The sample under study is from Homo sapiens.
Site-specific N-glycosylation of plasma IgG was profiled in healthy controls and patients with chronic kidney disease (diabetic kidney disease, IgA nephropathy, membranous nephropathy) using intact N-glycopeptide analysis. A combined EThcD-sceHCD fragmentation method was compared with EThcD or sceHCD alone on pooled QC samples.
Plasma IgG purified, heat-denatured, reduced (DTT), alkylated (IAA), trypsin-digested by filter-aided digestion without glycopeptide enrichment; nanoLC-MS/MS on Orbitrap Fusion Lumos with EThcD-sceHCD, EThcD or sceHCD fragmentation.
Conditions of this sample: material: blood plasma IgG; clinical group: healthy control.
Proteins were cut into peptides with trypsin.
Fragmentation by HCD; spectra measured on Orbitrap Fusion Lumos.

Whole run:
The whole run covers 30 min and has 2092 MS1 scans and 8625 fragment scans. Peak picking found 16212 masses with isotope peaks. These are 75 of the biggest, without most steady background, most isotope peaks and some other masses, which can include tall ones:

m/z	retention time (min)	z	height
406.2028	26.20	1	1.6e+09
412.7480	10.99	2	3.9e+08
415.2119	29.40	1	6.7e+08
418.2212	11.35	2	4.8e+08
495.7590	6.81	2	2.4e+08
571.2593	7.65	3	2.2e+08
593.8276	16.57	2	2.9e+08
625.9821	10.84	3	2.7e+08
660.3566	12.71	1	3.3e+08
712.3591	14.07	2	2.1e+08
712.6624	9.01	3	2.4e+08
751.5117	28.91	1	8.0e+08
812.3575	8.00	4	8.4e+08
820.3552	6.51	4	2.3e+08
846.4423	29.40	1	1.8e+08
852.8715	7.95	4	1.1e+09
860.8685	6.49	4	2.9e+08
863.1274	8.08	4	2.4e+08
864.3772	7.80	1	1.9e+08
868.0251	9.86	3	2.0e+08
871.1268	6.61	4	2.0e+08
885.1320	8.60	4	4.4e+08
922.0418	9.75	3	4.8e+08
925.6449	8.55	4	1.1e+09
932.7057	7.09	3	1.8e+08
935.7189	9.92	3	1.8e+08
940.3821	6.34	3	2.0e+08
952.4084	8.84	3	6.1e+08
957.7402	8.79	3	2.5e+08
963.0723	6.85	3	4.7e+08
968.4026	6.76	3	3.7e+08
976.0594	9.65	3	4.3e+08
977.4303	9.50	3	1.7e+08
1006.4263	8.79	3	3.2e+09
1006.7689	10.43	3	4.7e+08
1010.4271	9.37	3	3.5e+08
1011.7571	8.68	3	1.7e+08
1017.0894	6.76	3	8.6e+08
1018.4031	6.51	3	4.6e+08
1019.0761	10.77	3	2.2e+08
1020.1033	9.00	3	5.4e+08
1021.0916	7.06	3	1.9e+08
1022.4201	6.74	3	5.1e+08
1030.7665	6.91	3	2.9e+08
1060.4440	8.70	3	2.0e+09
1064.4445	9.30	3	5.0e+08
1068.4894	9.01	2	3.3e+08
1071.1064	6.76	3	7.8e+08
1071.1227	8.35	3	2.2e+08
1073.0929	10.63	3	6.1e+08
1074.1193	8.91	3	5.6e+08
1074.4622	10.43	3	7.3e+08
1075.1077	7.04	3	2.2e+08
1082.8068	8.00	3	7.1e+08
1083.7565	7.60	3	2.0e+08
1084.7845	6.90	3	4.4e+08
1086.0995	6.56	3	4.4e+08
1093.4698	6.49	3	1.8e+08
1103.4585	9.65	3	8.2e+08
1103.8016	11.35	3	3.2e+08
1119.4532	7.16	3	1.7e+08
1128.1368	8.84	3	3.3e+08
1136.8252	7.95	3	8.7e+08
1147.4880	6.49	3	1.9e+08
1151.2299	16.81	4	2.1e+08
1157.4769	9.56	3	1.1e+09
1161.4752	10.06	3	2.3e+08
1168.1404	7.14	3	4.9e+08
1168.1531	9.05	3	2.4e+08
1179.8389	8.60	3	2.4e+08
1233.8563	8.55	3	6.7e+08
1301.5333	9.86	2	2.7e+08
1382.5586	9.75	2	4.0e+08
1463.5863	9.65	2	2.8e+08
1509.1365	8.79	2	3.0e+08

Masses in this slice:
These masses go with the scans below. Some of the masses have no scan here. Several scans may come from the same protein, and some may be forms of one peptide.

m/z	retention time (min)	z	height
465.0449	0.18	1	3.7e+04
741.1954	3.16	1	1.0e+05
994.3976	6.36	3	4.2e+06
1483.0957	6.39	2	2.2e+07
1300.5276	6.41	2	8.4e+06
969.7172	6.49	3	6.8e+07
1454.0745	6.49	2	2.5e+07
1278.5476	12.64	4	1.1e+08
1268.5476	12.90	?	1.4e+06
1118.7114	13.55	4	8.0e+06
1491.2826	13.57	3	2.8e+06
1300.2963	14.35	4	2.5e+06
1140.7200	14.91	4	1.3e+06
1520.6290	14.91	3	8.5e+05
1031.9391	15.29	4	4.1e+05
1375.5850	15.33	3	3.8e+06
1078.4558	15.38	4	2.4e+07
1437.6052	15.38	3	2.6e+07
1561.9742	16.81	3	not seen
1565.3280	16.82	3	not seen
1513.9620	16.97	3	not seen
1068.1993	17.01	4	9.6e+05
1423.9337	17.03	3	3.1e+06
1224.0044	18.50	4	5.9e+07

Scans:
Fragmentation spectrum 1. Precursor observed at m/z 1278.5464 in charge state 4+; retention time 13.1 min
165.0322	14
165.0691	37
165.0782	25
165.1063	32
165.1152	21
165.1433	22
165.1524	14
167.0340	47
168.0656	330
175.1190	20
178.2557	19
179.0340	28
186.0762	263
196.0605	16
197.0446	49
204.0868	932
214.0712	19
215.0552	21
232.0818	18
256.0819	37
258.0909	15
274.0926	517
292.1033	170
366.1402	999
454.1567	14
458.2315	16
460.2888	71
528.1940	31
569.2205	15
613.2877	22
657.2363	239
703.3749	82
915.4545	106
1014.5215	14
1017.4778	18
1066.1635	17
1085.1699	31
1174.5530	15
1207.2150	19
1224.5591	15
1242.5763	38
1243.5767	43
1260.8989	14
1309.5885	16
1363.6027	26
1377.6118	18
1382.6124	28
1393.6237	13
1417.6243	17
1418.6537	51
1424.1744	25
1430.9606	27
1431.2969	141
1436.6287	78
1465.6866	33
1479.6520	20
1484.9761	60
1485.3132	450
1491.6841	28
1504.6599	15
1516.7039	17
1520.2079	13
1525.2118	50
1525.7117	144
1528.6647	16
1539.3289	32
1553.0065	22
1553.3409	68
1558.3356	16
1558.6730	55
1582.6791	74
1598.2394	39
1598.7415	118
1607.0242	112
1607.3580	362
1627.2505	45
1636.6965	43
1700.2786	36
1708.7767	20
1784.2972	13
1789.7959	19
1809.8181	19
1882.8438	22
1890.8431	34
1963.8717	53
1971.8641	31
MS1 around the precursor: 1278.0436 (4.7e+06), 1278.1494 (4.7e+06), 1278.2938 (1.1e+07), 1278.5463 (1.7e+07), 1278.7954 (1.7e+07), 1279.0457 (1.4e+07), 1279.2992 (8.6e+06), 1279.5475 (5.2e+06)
Sequence: VDHRGLTFQQN(HexNAc5Hex5Fuc1NeuAc1)ASSMC(cam)VPDQDTAIR at M+2, 0.90
Fragment ions: oxonium HexNAc-2H2O 168.0656, y1 175.1190, oxonium HexNAc-H2O 186.0762, oxonium HexNAc 204.0868, oxonium NeuAc-H2O 274.0926, oxonium NeuAc 292.1033, oxonium HexHexNAc 366.1402, y8(2+) 458.2315, y4 460.2888, oxonium Hex2HexNAc 528.1940, oxonium HexHexNAcNeuAc 657.2363, y6 703.3749, y8 915.4545, y9 1014.5215, y10 1174.5530, y13 1479.6520, Y1(2+) 1525.2118, Y1(2+) 13C 1525.7117, Y1+Fuc(2+) 1598.2394, Y1+Fuc(2+) 13C 1598.7415

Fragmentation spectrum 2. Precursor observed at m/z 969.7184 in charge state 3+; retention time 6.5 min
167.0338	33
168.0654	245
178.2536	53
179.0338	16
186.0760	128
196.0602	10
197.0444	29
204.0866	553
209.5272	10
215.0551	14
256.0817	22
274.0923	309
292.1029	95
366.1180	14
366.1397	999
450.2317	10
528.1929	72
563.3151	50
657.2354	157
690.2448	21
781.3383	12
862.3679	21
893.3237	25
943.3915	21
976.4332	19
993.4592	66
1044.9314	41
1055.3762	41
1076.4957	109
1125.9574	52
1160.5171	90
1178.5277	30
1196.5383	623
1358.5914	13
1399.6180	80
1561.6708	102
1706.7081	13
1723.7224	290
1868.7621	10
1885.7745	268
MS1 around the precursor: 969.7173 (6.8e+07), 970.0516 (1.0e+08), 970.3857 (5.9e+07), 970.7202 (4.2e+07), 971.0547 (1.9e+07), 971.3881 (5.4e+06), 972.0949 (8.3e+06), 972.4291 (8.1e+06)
Sequence: N(HexNAc4Hex5NeuAc1)NSDISSTR, 0.90
Fragment ions: oxonium HexNAc-2H2O 168.0654, oxonium HexNAc-H2O 186.0760, oxonium HexNAc 204.0866, oxonium NeuAc-H2O 274.0923, oxonium NeuAc 292.1029, oxonium HexHexNAc 366.1397, y4 450.2317, oxonium Hex2HexNAc 528.1929, y5 563.3151, oxonium HexHexNAcNeuAc 657.2354, Y3(2+) 781.3383, Y4(2+) 862.3679, Y5(2+) 943.3915, Y0 993.4592, Y1 1196.5383, Y2 1399.6180, Y3 1561.6708, Y4 1723.7224, Y5 1885.7745

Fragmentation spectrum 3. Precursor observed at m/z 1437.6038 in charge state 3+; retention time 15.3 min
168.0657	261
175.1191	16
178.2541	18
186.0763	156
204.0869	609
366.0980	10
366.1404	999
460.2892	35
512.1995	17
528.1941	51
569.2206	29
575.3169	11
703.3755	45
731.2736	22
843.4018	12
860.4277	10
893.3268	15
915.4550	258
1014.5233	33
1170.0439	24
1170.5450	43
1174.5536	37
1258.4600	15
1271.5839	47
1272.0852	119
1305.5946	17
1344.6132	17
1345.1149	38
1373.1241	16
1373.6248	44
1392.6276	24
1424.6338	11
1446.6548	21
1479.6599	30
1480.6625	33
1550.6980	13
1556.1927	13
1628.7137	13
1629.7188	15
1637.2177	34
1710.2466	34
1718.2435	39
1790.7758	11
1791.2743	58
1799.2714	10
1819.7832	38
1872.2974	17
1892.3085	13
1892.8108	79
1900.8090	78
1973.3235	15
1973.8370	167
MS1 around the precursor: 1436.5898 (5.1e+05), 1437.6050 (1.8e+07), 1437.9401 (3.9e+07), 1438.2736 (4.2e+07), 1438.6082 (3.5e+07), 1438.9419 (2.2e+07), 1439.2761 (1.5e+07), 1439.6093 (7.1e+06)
Sequence: GLTFQQN(HexNAc5Hex5Fuc1)ASSMC(cam)VPDQDTAIR, 0.90
Fragment ions: oxonium HexNAc-2H2O 168.0657, y1 175.1191, oxonium HexNAc-H2O 186.0763, oxonium HexNAc 204.0869, oxonium HexHexNAc 366.1404, y4 460.2892, oxonium HexHexNAcFuc 512.1995, oxonium Hex2HexNAc 528.1941, y5 575.3169, y6 703.3755, b8-NH3 843.4018, b8 860.4277, y8 915.4550, y9 1014.5233, Y0(2+) 1170.0439, Y0(2+) 13C 1170.5450, y10 1174.5536, Y1(2+) 1271.5839, Y1(2+) 13C 1272.0852, y11 1305.5946, Y1+Fuc(2+) 1344.6132, Y1+Fuc(2+) 13C 1345.1149, Y2(2+) 1373.1241, Y2(2+) 13C 1373.6248, y12 1392.6276, b13 1424.6338, y13 1479.6599, y13 13C 1480.6625, y14 1550.6980

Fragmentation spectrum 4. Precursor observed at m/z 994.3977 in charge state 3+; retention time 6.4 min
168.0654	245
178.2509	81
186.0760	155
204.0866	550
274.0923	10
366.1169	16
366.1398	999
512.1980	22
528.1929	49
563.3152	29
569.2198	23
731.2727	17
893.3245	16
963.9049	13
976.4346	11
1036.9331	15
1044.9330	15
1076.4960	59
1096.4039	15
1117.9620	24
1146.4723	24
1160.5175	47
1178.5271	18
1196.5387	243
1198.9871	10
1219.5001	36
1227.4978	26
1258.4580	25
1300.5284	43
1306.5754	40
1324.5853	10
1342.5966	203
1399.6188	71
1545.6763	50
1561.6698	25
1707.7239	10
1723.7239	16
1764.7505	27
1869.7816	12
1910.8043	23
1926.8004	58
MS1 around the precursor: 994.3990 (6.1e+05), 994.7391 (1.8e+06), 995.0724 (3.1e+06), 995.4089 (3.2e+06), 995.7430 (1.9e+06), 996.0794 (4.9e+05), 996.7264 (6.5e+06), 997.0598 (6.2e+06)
Sequence: unknown

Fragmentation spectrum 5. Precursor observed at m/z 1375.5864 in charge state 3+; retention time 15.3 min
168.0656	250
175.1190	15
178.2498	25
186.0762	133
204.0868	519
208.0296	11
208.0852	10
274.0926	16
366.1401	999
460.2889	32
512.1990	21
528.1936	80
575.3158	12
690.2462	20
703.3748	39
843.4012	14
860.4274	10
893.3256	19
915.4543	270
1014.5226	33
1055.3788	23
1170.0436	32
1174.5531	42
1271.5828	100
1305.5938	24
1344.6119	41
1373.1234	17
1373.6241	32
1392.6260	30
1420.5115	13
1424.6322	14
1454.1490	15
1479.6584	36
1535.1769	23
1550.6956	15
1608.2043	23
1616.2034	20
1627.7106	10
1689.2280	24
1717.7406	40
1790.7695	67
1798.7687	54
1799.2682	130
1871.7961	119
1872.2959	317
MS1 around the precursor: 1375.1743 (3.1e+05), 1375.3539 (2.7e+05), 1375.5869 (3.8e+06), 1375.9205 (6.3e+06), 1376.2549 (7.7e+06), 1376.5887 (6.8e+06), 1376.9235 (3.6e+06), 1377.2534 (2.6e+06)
Sequence: GLTFQQNASSMC(cam)VPDQDTAIR, glycosylated (about 1785 Da of glycan, composition uncertain), taking the precursor as the M+1 isotope peak, 0.90
Fragment ions: oxonium HexNAc-2H2O 168.0656, y1 175.1190, oxonium HexNAc-H2O 186.0762, oxonium HexNAc 204.0868, oxonium HexHexNAc 366.1401, y4 460.2889, oxonium Hex2HexNAc 528.1936, y5 575.3158, y6 703.3748, b8-NH3 843.4012, b8 860.4274, y8 915.4543, y9 1014.5226, Y0(2+) 1170.0436, y10 1174.5531, Y1(2+) 1271.5828, y11 1305.5938, Y2(2+) 1373.1234, Y2(2+) 13C 1373.6241, y12 1392.6260, b13 1424.6322, Y3(2+) 1454.1490, y13 1479.6584, Y4(2+) 1535.1769, y14 1550.6956, Y5(2+) 1616.2034

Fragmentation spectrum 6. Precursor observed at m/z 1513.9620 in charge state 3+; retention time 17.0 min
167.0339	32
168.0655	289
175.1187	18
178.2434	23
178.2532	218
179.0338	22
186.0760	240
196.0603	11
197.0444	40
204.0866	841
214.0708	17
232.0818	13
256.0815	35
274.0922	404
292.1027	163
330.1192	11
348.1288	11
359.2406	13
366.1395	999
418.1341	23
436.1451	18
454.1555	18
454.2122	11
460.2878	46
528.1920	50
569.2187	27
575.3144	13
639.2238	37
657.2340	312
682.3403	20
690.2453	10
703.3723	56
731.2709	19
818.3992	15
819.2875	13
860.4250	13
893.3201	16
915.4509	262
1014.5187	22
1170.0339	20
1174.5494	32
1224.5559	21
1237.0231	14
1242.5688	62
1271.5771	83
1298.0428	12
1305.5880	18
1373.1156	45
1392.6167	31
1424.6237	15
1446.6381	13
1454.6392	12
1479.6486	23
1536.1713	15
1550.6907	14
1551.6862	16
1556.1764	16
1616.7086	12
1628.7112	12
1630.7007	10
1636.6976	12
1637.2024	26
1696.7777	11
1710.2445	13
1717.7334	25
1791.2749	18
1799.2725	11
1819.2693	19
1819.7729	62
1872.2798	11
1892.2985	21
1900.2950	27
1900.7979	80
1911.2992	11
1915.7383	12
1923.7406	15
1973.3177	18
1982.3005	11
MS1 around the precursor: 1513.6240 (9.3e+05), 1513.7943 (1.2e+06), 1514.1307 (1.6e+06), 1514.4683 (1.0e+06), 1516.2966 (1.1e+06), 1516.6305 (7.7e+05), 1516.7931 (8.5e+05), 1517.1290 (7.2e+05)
Sequence: GLTFQQN(HexNAc7Hex3NeuAc1)ASSMC(cam)VPDQDTAIR at M+2, 0.90
Fragment ions: oxonium HexNAc-2H2O 168.0655, y1 175.1187, oxonium HexNAc-H2O 186.0760, oxonium HexNAc 204.0866, oxonium NeuAc-H2O 274.0922, oxonium NeuAc 292.1027, y3 359.2406, oxonium HexHexNAc 366.1395, y4 460.2878, oxonium Hex2HexNAc 528.1920, y5 575.3144, oxonium HexHexNAcNeuAc 657.2340, y6 703.3723, y7 818.3992, b8 860.4250, y8 915.4509, y9 1014.5187, Y0(2+) 1170.0339, y10 1174.5494, Y1(2+) 1271.5771, y11 1305.5880, Y2(2+) 1373.1156, y12 1392.6167, b13 1424.6237, y13 1479.6486, y14 1550.6907, y14 13C 1551.6862, b15 1636.6976

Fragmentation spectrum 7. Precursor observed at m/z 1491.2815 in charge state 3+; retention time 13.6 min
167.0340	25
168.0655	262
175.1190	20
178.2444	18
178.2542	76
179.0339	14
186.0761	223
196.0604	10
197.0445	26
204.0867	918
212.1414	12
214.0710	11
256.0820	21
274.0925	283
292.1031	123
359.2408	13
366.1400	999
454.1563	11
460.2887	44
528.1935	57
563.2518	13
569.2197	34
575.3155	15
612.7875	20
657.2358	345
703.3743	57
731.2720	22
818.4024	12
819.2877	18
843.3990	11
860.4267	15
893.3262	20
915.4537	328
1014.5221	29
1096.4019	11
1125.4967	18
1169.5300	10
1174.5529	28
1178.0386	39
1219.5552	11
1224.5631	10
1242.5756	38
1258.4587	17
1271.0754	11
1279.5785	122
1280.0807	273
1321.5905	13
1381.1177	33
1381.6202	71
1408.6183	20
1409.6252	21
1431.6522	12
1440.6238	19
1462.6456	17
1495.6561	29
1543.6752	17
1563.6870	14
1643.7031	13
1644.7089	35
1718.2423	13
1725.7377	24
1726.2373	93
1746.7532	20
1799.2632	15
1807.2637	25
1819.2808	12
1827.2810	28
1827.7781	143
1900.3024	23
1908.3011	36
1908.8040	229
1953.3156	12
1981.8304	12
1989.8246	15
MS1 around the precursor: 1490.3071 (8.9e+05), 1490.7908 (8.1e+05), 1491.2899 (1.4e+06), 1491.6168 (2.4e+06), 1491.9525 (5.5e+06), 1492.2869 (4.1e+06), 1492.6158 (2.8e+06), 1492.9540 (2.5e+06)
Sequence: GLTFQQN(HexNAc5Hex5NeuAc1)ASSM(ox)C(cam)VPDQDTAIR, 0.90
Fragment ions: oxonium HexNAc-2H2O 168.0655, y1 175.1190, oxonium HexNAc-H2O 186.0761, oxonium HexNAc 204.0867, oxonium NeuAc-H2O 274.0925, oxonium NeuAc 292.1031, y3 359.2408, oxonium HexHexNAc 366.1400, y4 460.2887, oxonium Hex2HexNAc 528.1935, y5 575.3155, oxonium HexHexNAcNeuAc 657.2358, y6 703.3743, y7 818.4024, b8-NH3 843.3990, b8 860.4267, y8 915.4537, y9 1014.5221, y10 1174.5529, Y0(2+) 1178.0386, Y1(2+) 1279.5785, Y1(2+) 13C 1280.0807, y11 1321.5905, Y2(2+) 1381.1177, Y2(2+) 13C 1381.6202, y12 1408.6183, y12 13C 1409.6252, y13-CH4SO 1431.6522, b13 1440.6238, y13 1495.6561

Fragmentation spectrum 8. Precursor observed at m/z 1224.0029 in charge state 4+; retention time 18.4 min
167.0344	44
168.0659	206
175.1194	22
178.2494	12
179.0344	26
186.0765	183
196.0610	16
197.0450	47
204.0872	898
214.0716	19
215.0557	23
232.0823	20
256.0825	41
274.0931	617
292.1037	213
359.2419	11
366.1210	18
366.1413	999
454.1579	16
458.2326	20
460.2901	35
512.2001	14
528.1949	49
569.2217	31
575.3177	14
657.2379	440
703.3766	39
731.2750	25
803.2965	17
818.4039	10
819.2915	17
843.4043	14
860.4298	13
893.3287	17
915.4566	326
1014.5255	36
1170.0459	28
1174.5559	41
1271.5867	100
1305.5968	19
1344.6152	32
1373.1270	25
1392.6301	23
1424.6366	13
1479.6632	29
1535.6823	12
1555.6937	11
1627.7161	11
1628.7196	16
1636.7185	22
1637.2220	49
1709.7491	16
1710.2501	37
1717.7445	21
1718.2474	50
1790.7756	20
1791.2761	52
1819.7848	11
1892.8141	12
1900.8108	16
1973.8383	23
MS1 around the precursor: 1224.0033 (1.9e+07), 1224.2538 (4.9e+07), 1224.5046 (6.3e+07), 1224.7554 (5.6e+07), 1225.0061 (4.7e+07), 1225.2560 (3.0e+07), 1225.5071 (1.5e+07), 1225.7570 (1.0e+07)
Sequence: GLTFQQN(HexNAc5Hex5Fuc1NeuAc2)ASSMC(cam)VPDQDTAIR, 0.90
Fragment ions: oxonium HexNAc-2H2O 168.0659, y1 175.1194, oxonium HexNAc-H2O 186.0765, oxonium HexNAc 204.0872, oxonium NeuAc-H2O 274.0931, oxonium NeuAc 292.1037, y3 359.2419, oxonium HexHexNAc 366.1413, y8(2+) 458.2326, y4 460.2901, oxonium HexHexNAcFuc 512.2001, oxonium Hex2HexNAc 528.1949, y5 575.3177, oxonium HexHexNAcNeuAc 657.2379, y6 703.3766, y7 818.4039, b8-NH3 843.4043, b8 860.4298, y8 915.4566, y9 1014.5255, Y0(2+) 1170.0459, y10 1174.5559, Y1(2+) 1271.5867, y11 1305.5968, Y1+Fuc(2+) 1344.6152, Y2(2+) 1373.1270, y12 1392.6301, b13 1424.6366, y13 1479.6632, b15 1636.7185

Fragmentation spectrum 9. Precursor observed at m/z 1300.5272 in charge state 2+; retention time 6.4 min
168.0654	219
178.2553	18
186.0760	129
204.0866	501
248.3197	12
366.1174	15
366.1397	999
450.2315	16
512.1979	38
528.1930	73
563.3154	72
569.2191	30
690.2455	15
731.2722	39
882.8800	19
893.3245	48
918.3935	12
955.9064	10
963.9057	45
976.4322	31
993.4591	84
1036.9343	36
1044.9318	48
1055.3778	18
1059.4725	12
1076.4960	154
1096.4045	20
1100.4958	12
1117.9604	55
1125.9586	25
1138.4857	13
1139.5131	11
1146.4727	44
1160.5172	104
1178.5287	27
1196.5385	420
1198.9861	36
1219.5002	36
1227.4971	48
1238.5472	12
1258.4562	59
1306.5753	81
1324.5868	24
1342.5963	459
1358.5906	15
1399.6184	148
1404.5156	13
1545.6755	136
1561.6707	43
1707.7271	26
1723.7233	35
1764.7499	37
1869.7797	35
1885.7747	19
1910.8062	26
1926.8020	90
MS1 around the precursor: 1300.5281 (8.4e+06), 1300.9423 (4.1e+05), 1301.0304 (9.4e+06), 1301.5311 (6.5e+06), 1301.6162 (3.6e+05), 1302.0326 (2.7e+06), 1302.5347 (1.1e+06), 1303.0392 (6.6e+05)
Sequence: N(HexNAc4Hex4Fuc1)NSDISSTR, 0.90
Fragment ions: oxonium HexNAc-2H2O 168.0654, oxonium HexNAc-H2O 186.0760, oxonium HexNAc 204.0866, oxonium HexHexNAc 366.1397, y4 450.2315, oxonium HexHexNAcFuc 512.1979, oxonium Hex2HexNAc 528.1930, y5 563.3154, Y0 993.4591, Y1 1196.5385, Y1+Fuc 1342.5963, Y2 1399.6184, Y2+Fuc 1545.6755, Y3 1561.6707, Y4 1723.7233, Y5 1885.7747

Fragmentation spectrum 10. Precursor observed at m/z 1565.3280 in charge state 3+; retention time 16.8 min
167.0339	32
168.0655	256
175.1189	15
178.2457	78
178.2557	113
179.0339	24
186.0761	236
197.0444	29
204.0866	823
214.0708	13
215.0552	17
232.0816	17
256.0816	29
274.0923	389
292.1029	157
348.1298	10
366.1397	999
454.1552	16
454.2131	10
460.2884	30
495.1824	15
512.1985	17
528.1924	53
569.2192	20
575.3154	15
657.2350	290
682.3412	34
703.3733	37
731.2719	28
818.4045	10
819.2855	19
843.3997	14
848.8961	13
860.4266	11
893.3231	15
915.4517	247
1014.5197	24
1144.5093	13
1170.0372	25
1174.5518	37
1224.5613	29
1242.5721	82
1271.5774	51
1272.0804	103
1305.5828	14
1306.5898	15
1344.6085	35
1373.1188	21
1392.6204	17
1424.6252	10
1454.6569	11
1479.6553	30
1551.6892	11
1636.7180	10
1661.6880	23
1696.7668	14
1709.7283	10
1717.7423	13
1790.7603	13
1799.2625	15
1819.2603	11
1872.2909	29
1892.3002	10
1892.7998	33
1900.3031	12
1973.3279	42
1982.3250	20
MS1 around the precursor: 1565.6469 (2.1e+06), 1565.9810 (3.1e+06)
Sequence: GLTFQQNASSMC(cam)VPDQDTAIR, glycosylated (about 2353 Da of glycan, composition uncertain), taking the precursor as the M+2 isotope peak, 0.90
Fragment ions: oxonium HexNAc-2H2O 168.0655, y1 175.1189, oxonium HexNAc-H2O 186.0761, oxonium HexNAc 204.0866, oxonium HexHexNAc 366.1397, y4 460.2884, oxonium Hex2HexNAc 528.1924, y5 575.3154, y6 703.3733, y7 818.4045, b8-NH3 843.3997, b8 860.4266, y8 915.4517, y9 1014.5197, Y0(2+) 1170.0372, y10 1174.5518, Y1(2+) 1271.5774, Y1(2+) 13C 1272.0804, y11 1305.5828, y11 13C 1306.5898, Y2(2+) 1373.1188, y12 1392.6204, b13 1424.6252, y13 1479.6553, b15 1636.7180

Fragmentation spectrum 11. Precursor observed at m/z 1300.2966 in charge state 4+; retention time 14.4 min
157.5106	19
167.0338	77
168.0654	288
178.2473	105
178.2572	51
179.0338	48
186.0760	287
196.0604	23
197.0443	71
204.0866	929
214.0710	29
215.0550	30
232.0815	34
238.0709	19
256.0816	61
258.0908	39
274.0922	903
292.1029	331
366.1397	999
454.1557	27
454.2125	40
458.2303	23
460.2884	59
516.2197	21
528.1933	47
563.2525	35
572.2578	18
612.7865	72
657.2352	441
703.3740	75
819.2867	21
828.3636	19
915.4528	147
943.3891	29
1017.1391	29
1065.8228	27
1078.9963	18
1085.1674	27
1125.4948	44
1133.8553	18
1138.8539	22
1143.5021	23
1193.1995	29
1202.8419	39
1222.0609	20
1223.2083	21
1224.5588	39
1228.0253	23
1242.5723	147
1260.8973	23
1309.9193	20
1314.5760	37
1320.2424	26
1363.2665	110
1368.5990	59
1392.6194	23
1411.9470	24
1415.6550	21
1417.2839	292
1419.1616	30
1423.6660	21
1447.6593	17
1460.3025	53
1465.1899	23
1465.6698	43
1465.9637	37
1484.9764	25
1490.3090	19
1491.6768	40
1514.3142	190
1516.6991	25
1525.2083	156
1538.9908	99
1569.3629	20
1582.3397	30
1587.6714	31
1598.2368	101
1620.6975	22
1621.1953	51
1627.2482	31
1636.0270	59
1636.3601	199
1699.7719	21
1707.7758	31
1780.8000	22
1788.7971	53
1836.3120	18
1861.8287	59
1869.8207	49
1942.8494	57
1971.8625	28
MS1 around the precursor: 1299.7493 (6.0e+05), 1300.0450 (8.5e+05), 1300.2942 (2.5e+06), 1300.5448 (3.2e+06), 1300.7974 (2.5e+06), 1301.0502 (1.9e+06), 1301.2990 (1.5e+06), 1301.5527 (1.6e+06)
Sequence: unassigned

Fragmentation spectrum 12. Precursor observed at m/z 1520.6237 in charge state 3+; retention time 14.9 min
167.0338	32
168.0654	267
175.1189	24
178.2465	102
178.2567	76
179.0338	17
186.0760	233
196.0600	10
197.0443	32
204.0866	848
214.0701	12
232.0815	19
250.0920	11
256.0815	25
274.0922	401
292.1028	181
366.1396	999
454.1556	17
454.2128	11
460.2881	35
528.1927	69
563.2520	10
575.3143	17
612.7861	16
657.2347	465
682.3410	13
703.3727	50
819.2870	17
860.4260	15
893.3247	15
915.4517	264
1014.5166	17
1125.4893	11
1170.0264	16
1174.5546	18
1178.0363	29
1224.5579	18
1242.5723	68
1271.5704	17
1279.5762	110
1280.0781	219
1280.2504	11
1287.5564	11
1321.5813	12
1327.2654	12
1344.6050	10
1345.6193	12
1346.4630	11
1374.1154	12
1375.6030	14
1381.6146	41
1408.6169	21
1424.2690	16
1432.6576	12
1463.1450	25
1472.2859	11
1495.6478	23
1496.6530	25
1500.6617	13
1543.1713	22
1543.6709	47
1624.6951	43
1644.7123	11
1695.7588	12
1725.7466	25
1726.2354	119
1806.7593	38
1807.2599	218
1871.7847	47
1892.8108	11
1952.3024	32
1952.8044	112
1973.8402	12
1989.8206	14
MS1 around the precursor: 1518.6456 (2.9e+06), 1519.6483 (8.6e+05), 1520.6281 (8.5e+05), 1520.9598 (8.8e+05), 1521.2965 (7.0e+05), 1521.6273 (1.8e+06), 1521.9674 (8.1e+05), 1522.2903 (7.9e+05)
Sequence: GLTFQQN(HexNAc4Hex5NeuAc2)ASSM(ox)C(cam)VPDQDTAIR, 0.90
Fragment ions: oxonium HexNAc-2H2O 168.0654, y1 175.1189, oxonium HexNAc-H2O 186.0760, oxonium HexNAc 204.0866, oxonium NeuAc-H2O 274.0922, oxonium NeuAc 292.1028, oxonium HexHexNAc 366.1396, y4 460.2881, oxonium Hex2HexNAc 528.1927, y5 575.3143, oxonium HexHexNAcNeuAc 657.2347, y6 703.3727, b8 860.4260, y8 915.4517, y9 1014.5166, y10 1174.5546, Y0(2+) 1178.0363, Y1(2+) 1279.5762, Y1(2+) 13C 1280.0781, y11 1321.5813, y12 1408.6169, y13 1495.6478, y13 13C 1496.6530, Y4(2+) 1543.1713, Y4(2+) 13C 1543.6709

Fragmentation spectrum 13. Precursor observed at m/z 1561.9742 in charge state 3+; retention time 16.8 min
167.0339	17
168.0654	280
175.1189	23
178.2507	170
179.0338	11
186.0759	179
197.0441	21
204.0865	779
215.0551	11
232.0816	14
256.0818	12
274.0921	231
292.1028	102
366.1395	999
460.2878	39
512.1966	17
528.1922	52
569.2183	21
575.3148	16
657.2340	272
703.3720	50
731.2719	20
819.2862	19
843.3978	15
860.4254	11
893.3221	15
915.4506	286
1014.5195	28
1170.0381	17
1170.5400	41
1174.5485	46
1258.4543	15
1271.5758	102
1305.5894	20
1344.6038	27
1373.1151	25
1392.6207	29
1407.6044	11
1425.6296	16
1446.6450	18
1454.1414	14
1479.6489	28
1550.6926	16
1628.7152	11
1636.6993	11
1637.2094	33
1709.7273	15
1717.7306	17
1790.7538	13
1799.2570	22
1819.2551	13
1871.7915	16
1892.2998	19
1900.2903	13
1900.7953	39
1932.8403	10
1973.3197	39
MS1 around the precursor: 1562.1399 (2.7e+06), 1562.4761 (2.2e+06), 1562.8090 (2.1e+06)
Sequence: GLTFQQNASSMC(cam)VPDQDTAIR, glycosylated (about 2345 Da of glycan, composition uncertain), 0.90
Fragment ions: oxonium HexNAc-2H2O 168.0654, y1 175.1189, oxonium HexNAc-H2O 186.0759, oxonium HexNAc 204.0865, oxonium NeuAc-H2O 274.0921, oxonium NeuAc 292.1028, oxonium HexHexNAc 366.1395, y4 460.2878, oxonium HexHexNAcFuc 512.1966, oxonium Hex2HexNAc 528.1922, y5 575.3148, oxonium HexHexNAcNeuAc 657.2340, y6 703.3720, b8-NH3 843.3978, b8 860.4254, y8 915.4506, y9 1014.5195, Y0(2+) 1170.0381, Y0(2+) 13C 1170.5400, y10 1174.5485, Y1(2+) 1271.5758, y11 1305.5894, Y1+Fuc(2+) 1344.6038, Y2(2+) 1373.1151, y12 1392.6207, b13-NH3 1407.6044, Y3(2+) 1454.1414, y13 1479.6489, y14 1550.6926, b15 1636.6993

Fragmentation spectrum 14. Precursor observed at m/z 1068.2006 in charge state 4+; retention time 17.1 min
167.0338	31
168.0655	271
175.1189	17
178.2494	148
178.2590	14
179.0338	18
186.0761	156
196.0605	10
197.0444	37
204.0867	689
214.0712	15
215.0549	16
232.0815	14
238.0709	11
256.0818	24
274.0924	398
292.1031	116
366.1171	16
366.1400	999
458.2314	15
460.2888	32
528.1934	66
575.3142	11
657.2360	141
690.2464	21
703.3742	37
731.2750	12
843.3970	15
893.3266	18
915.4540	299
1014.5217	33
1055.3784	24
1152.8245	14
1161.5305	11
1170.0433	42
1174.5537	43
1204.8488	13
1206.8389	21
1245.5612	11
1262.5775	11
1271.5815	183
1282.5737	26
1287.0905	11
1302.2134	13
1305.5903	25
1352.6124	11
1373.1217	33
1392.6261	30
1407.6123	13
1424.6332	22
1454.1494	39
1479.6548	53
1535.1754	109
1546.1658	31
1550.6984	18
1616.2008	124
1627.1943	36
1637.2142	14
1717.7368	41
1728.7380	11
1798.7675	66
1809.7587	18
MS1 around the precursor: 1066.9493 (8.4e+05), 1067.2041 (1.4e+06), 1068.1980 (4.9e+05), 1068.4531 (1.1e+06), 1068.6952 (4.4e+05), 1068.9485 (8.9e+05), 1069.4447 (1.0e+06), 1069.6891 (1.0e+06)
Sequence: GLTFQQNASSMC(cam)VPDQDTAIR, glycosylated (about 1931 Da of glycan, composition uncertain), 0.90
Fragment ions: oxonium HexNAc-2H2O 168.0655, y1 175.1189, oxonium HexNAc-H2O 186.0761, oxonium HexNAc 204.0867, oxonium HexHexNAc 366.1400, y8(2+) 458.2314, y4 460.2888, oxonium Hex2HexNAc 528.1934, y5 575.3142, y6 703.3742, b8-NH3 843.3970, y8 915.4540, y9 1014.5217, Y0(2+) 1170.0433, y10 1174.5537, Y1(2+) 1271.5815, y11 1305.5903, Y2(2+) 1373.1217, y12 1392.6261, b13-NH3 1407.6123, b13 1424.6332, Y3(2+) 1454.1494, y13 1479.6548, Y4(2+) 1535.1754, y14 1550.6984, Y5(2+) 1616.2008

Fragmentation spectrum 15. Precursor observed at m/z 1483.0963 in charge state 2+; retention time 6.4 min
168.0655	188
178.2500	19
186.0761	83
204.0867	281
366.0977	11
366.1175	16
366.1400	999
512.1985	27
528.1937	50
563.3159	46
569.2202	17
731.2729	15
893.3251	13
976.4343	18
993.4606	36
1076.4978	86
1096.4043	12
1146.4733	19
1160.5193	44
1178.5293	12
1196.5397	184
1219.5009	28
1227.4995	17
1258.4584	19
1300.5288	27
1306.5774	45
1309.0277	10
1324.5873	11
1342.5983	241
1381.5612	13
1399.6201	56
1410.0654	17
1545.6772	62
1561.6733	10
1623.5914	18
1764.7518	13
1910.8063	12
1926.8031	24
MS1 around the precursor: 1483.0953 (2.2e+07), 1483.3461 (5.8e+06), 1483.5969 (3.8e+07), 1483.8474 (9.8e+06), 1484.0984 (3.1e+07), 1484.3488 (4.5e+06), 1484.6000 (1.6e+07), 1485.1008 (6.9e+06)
Sequence: no peptide assigned

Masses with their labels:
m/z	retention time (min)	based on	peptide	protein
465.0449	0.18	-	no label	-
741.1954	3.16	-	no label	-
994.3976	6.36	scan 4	no label	-
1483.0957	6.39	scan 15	no label	-
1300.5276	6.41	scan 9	N(HexNAc4Hex4Fuc1)NSDISSTR	IGHM
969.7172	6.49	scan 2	N(HexNAc4Hex5NeuAc1)NSDISSTR	IGHM
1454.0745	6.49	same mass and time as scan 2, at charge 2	N(HexNAc4Hex5NeuAc1)NSDISSTR	IGHM
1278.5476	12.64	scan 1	VDHRGLTFQQN(HexNAc5Hex5Fuc1NeuAc1)ASSMC(cam)VPDQDTAIR at M+2	IGHM (or a close relative)
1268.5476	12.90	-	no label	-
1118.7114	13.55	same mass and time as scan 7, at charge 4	GLTFQQN(HexNAc5Hex5NeuAc1)ASSM(ox)C(cam)VPDQDTAIR	IGHM (or a close relative)
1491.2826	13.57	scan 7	GLTFQQN(HexNAc5Hex5NeuAc1)ASSM(ox)C(cam)VPDQDTAIR	IGHM (or a close relative)
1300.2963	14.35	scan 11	no label	-
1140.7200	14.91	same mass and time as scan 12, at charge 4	GLTFQQN(HexNAc4Hex5NeuAc2)ASSM(ox)C(cam)VPDQDTAIR	IGHM (or a close relative)
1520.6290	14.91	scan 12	GLTFQQN(HexNAc4Hex5NeuAc2)ASSM(ox)C(cam)VPDQDTAIR	IGHM (or a close relative)
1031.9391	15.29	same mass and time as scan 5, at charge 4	GLTFQQNASSMC(cam)VPDQDTAIR plus an N-glycan near 1785 Da; its composition is open, taking the precursor as the M+1 isotope peak	IGHM (or a close relative)
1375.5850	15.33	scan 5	GLTFQQNASSMC(cam)VPDQDTAIR plus an N-glycan near 1785 Da; its composition is open, taking the precursor as the M+1 isotope peak	IGHM (or a close relative)
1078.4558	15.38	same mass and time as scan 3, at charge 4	GLTFQQN(HexNAc5Hex5Fuc1)ASSMC(cam)VPDQDTAIR	IGHM (or a close relative)
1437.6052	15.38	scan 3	GLTFQQN(HexNAc5Hex5Fuc1)ASSMC(cam)VPDQDTAIR	IGHM (or a close relative)
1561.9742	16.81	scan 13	GLTFQQNASSMC(cam)VPDQDTAIR, glycosylated (about 2345 Da of glycan, composition uncertain)	IGHM (or a close relative)
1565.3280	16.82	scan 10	GLTFQQNASSMC(cam)VPDQDTAIR plus an N-glycan near 2353 Da; its composition is open, taking the precursor as the M+2 isotope peak	IGHM (or a close relative)
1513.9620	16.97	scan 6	GLTFQQN(HexNAc7Hex3NeuAc1)ASSMC(cam)VPDQDTAIR at M+2	IGHM (or a close relative)
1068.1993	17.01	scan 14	GLTFQQNASSMC(cam)VPDQDTAIR plus an N-glycan near 1931 Da; its composition is open	IGHM (or a close relative)
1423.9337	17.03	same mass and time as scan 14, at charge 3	GLTFQQNASSMC(cam)VPDQDTAIR plus an N-glycan near 1931 Da; its composition is open	IGHM (or a close relative)
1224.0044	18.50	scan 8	GLTFQQN(HexNAc5Hex5Fuc1NeuAc2)ASSMC(cam)VPDQDTAIR	IGHM (or a close relative)

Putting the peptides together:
- Scans 1, 2, 3, 5, 6, 7, 8, 9, 10, 12, 13 and 14: 3 peptides of Immunoglobulin heavy constant mu (IGHM, P01871). These scans cover residues 46-54 and 199-223 of its 474 residues. 2 of the peptides could also come from a close relative.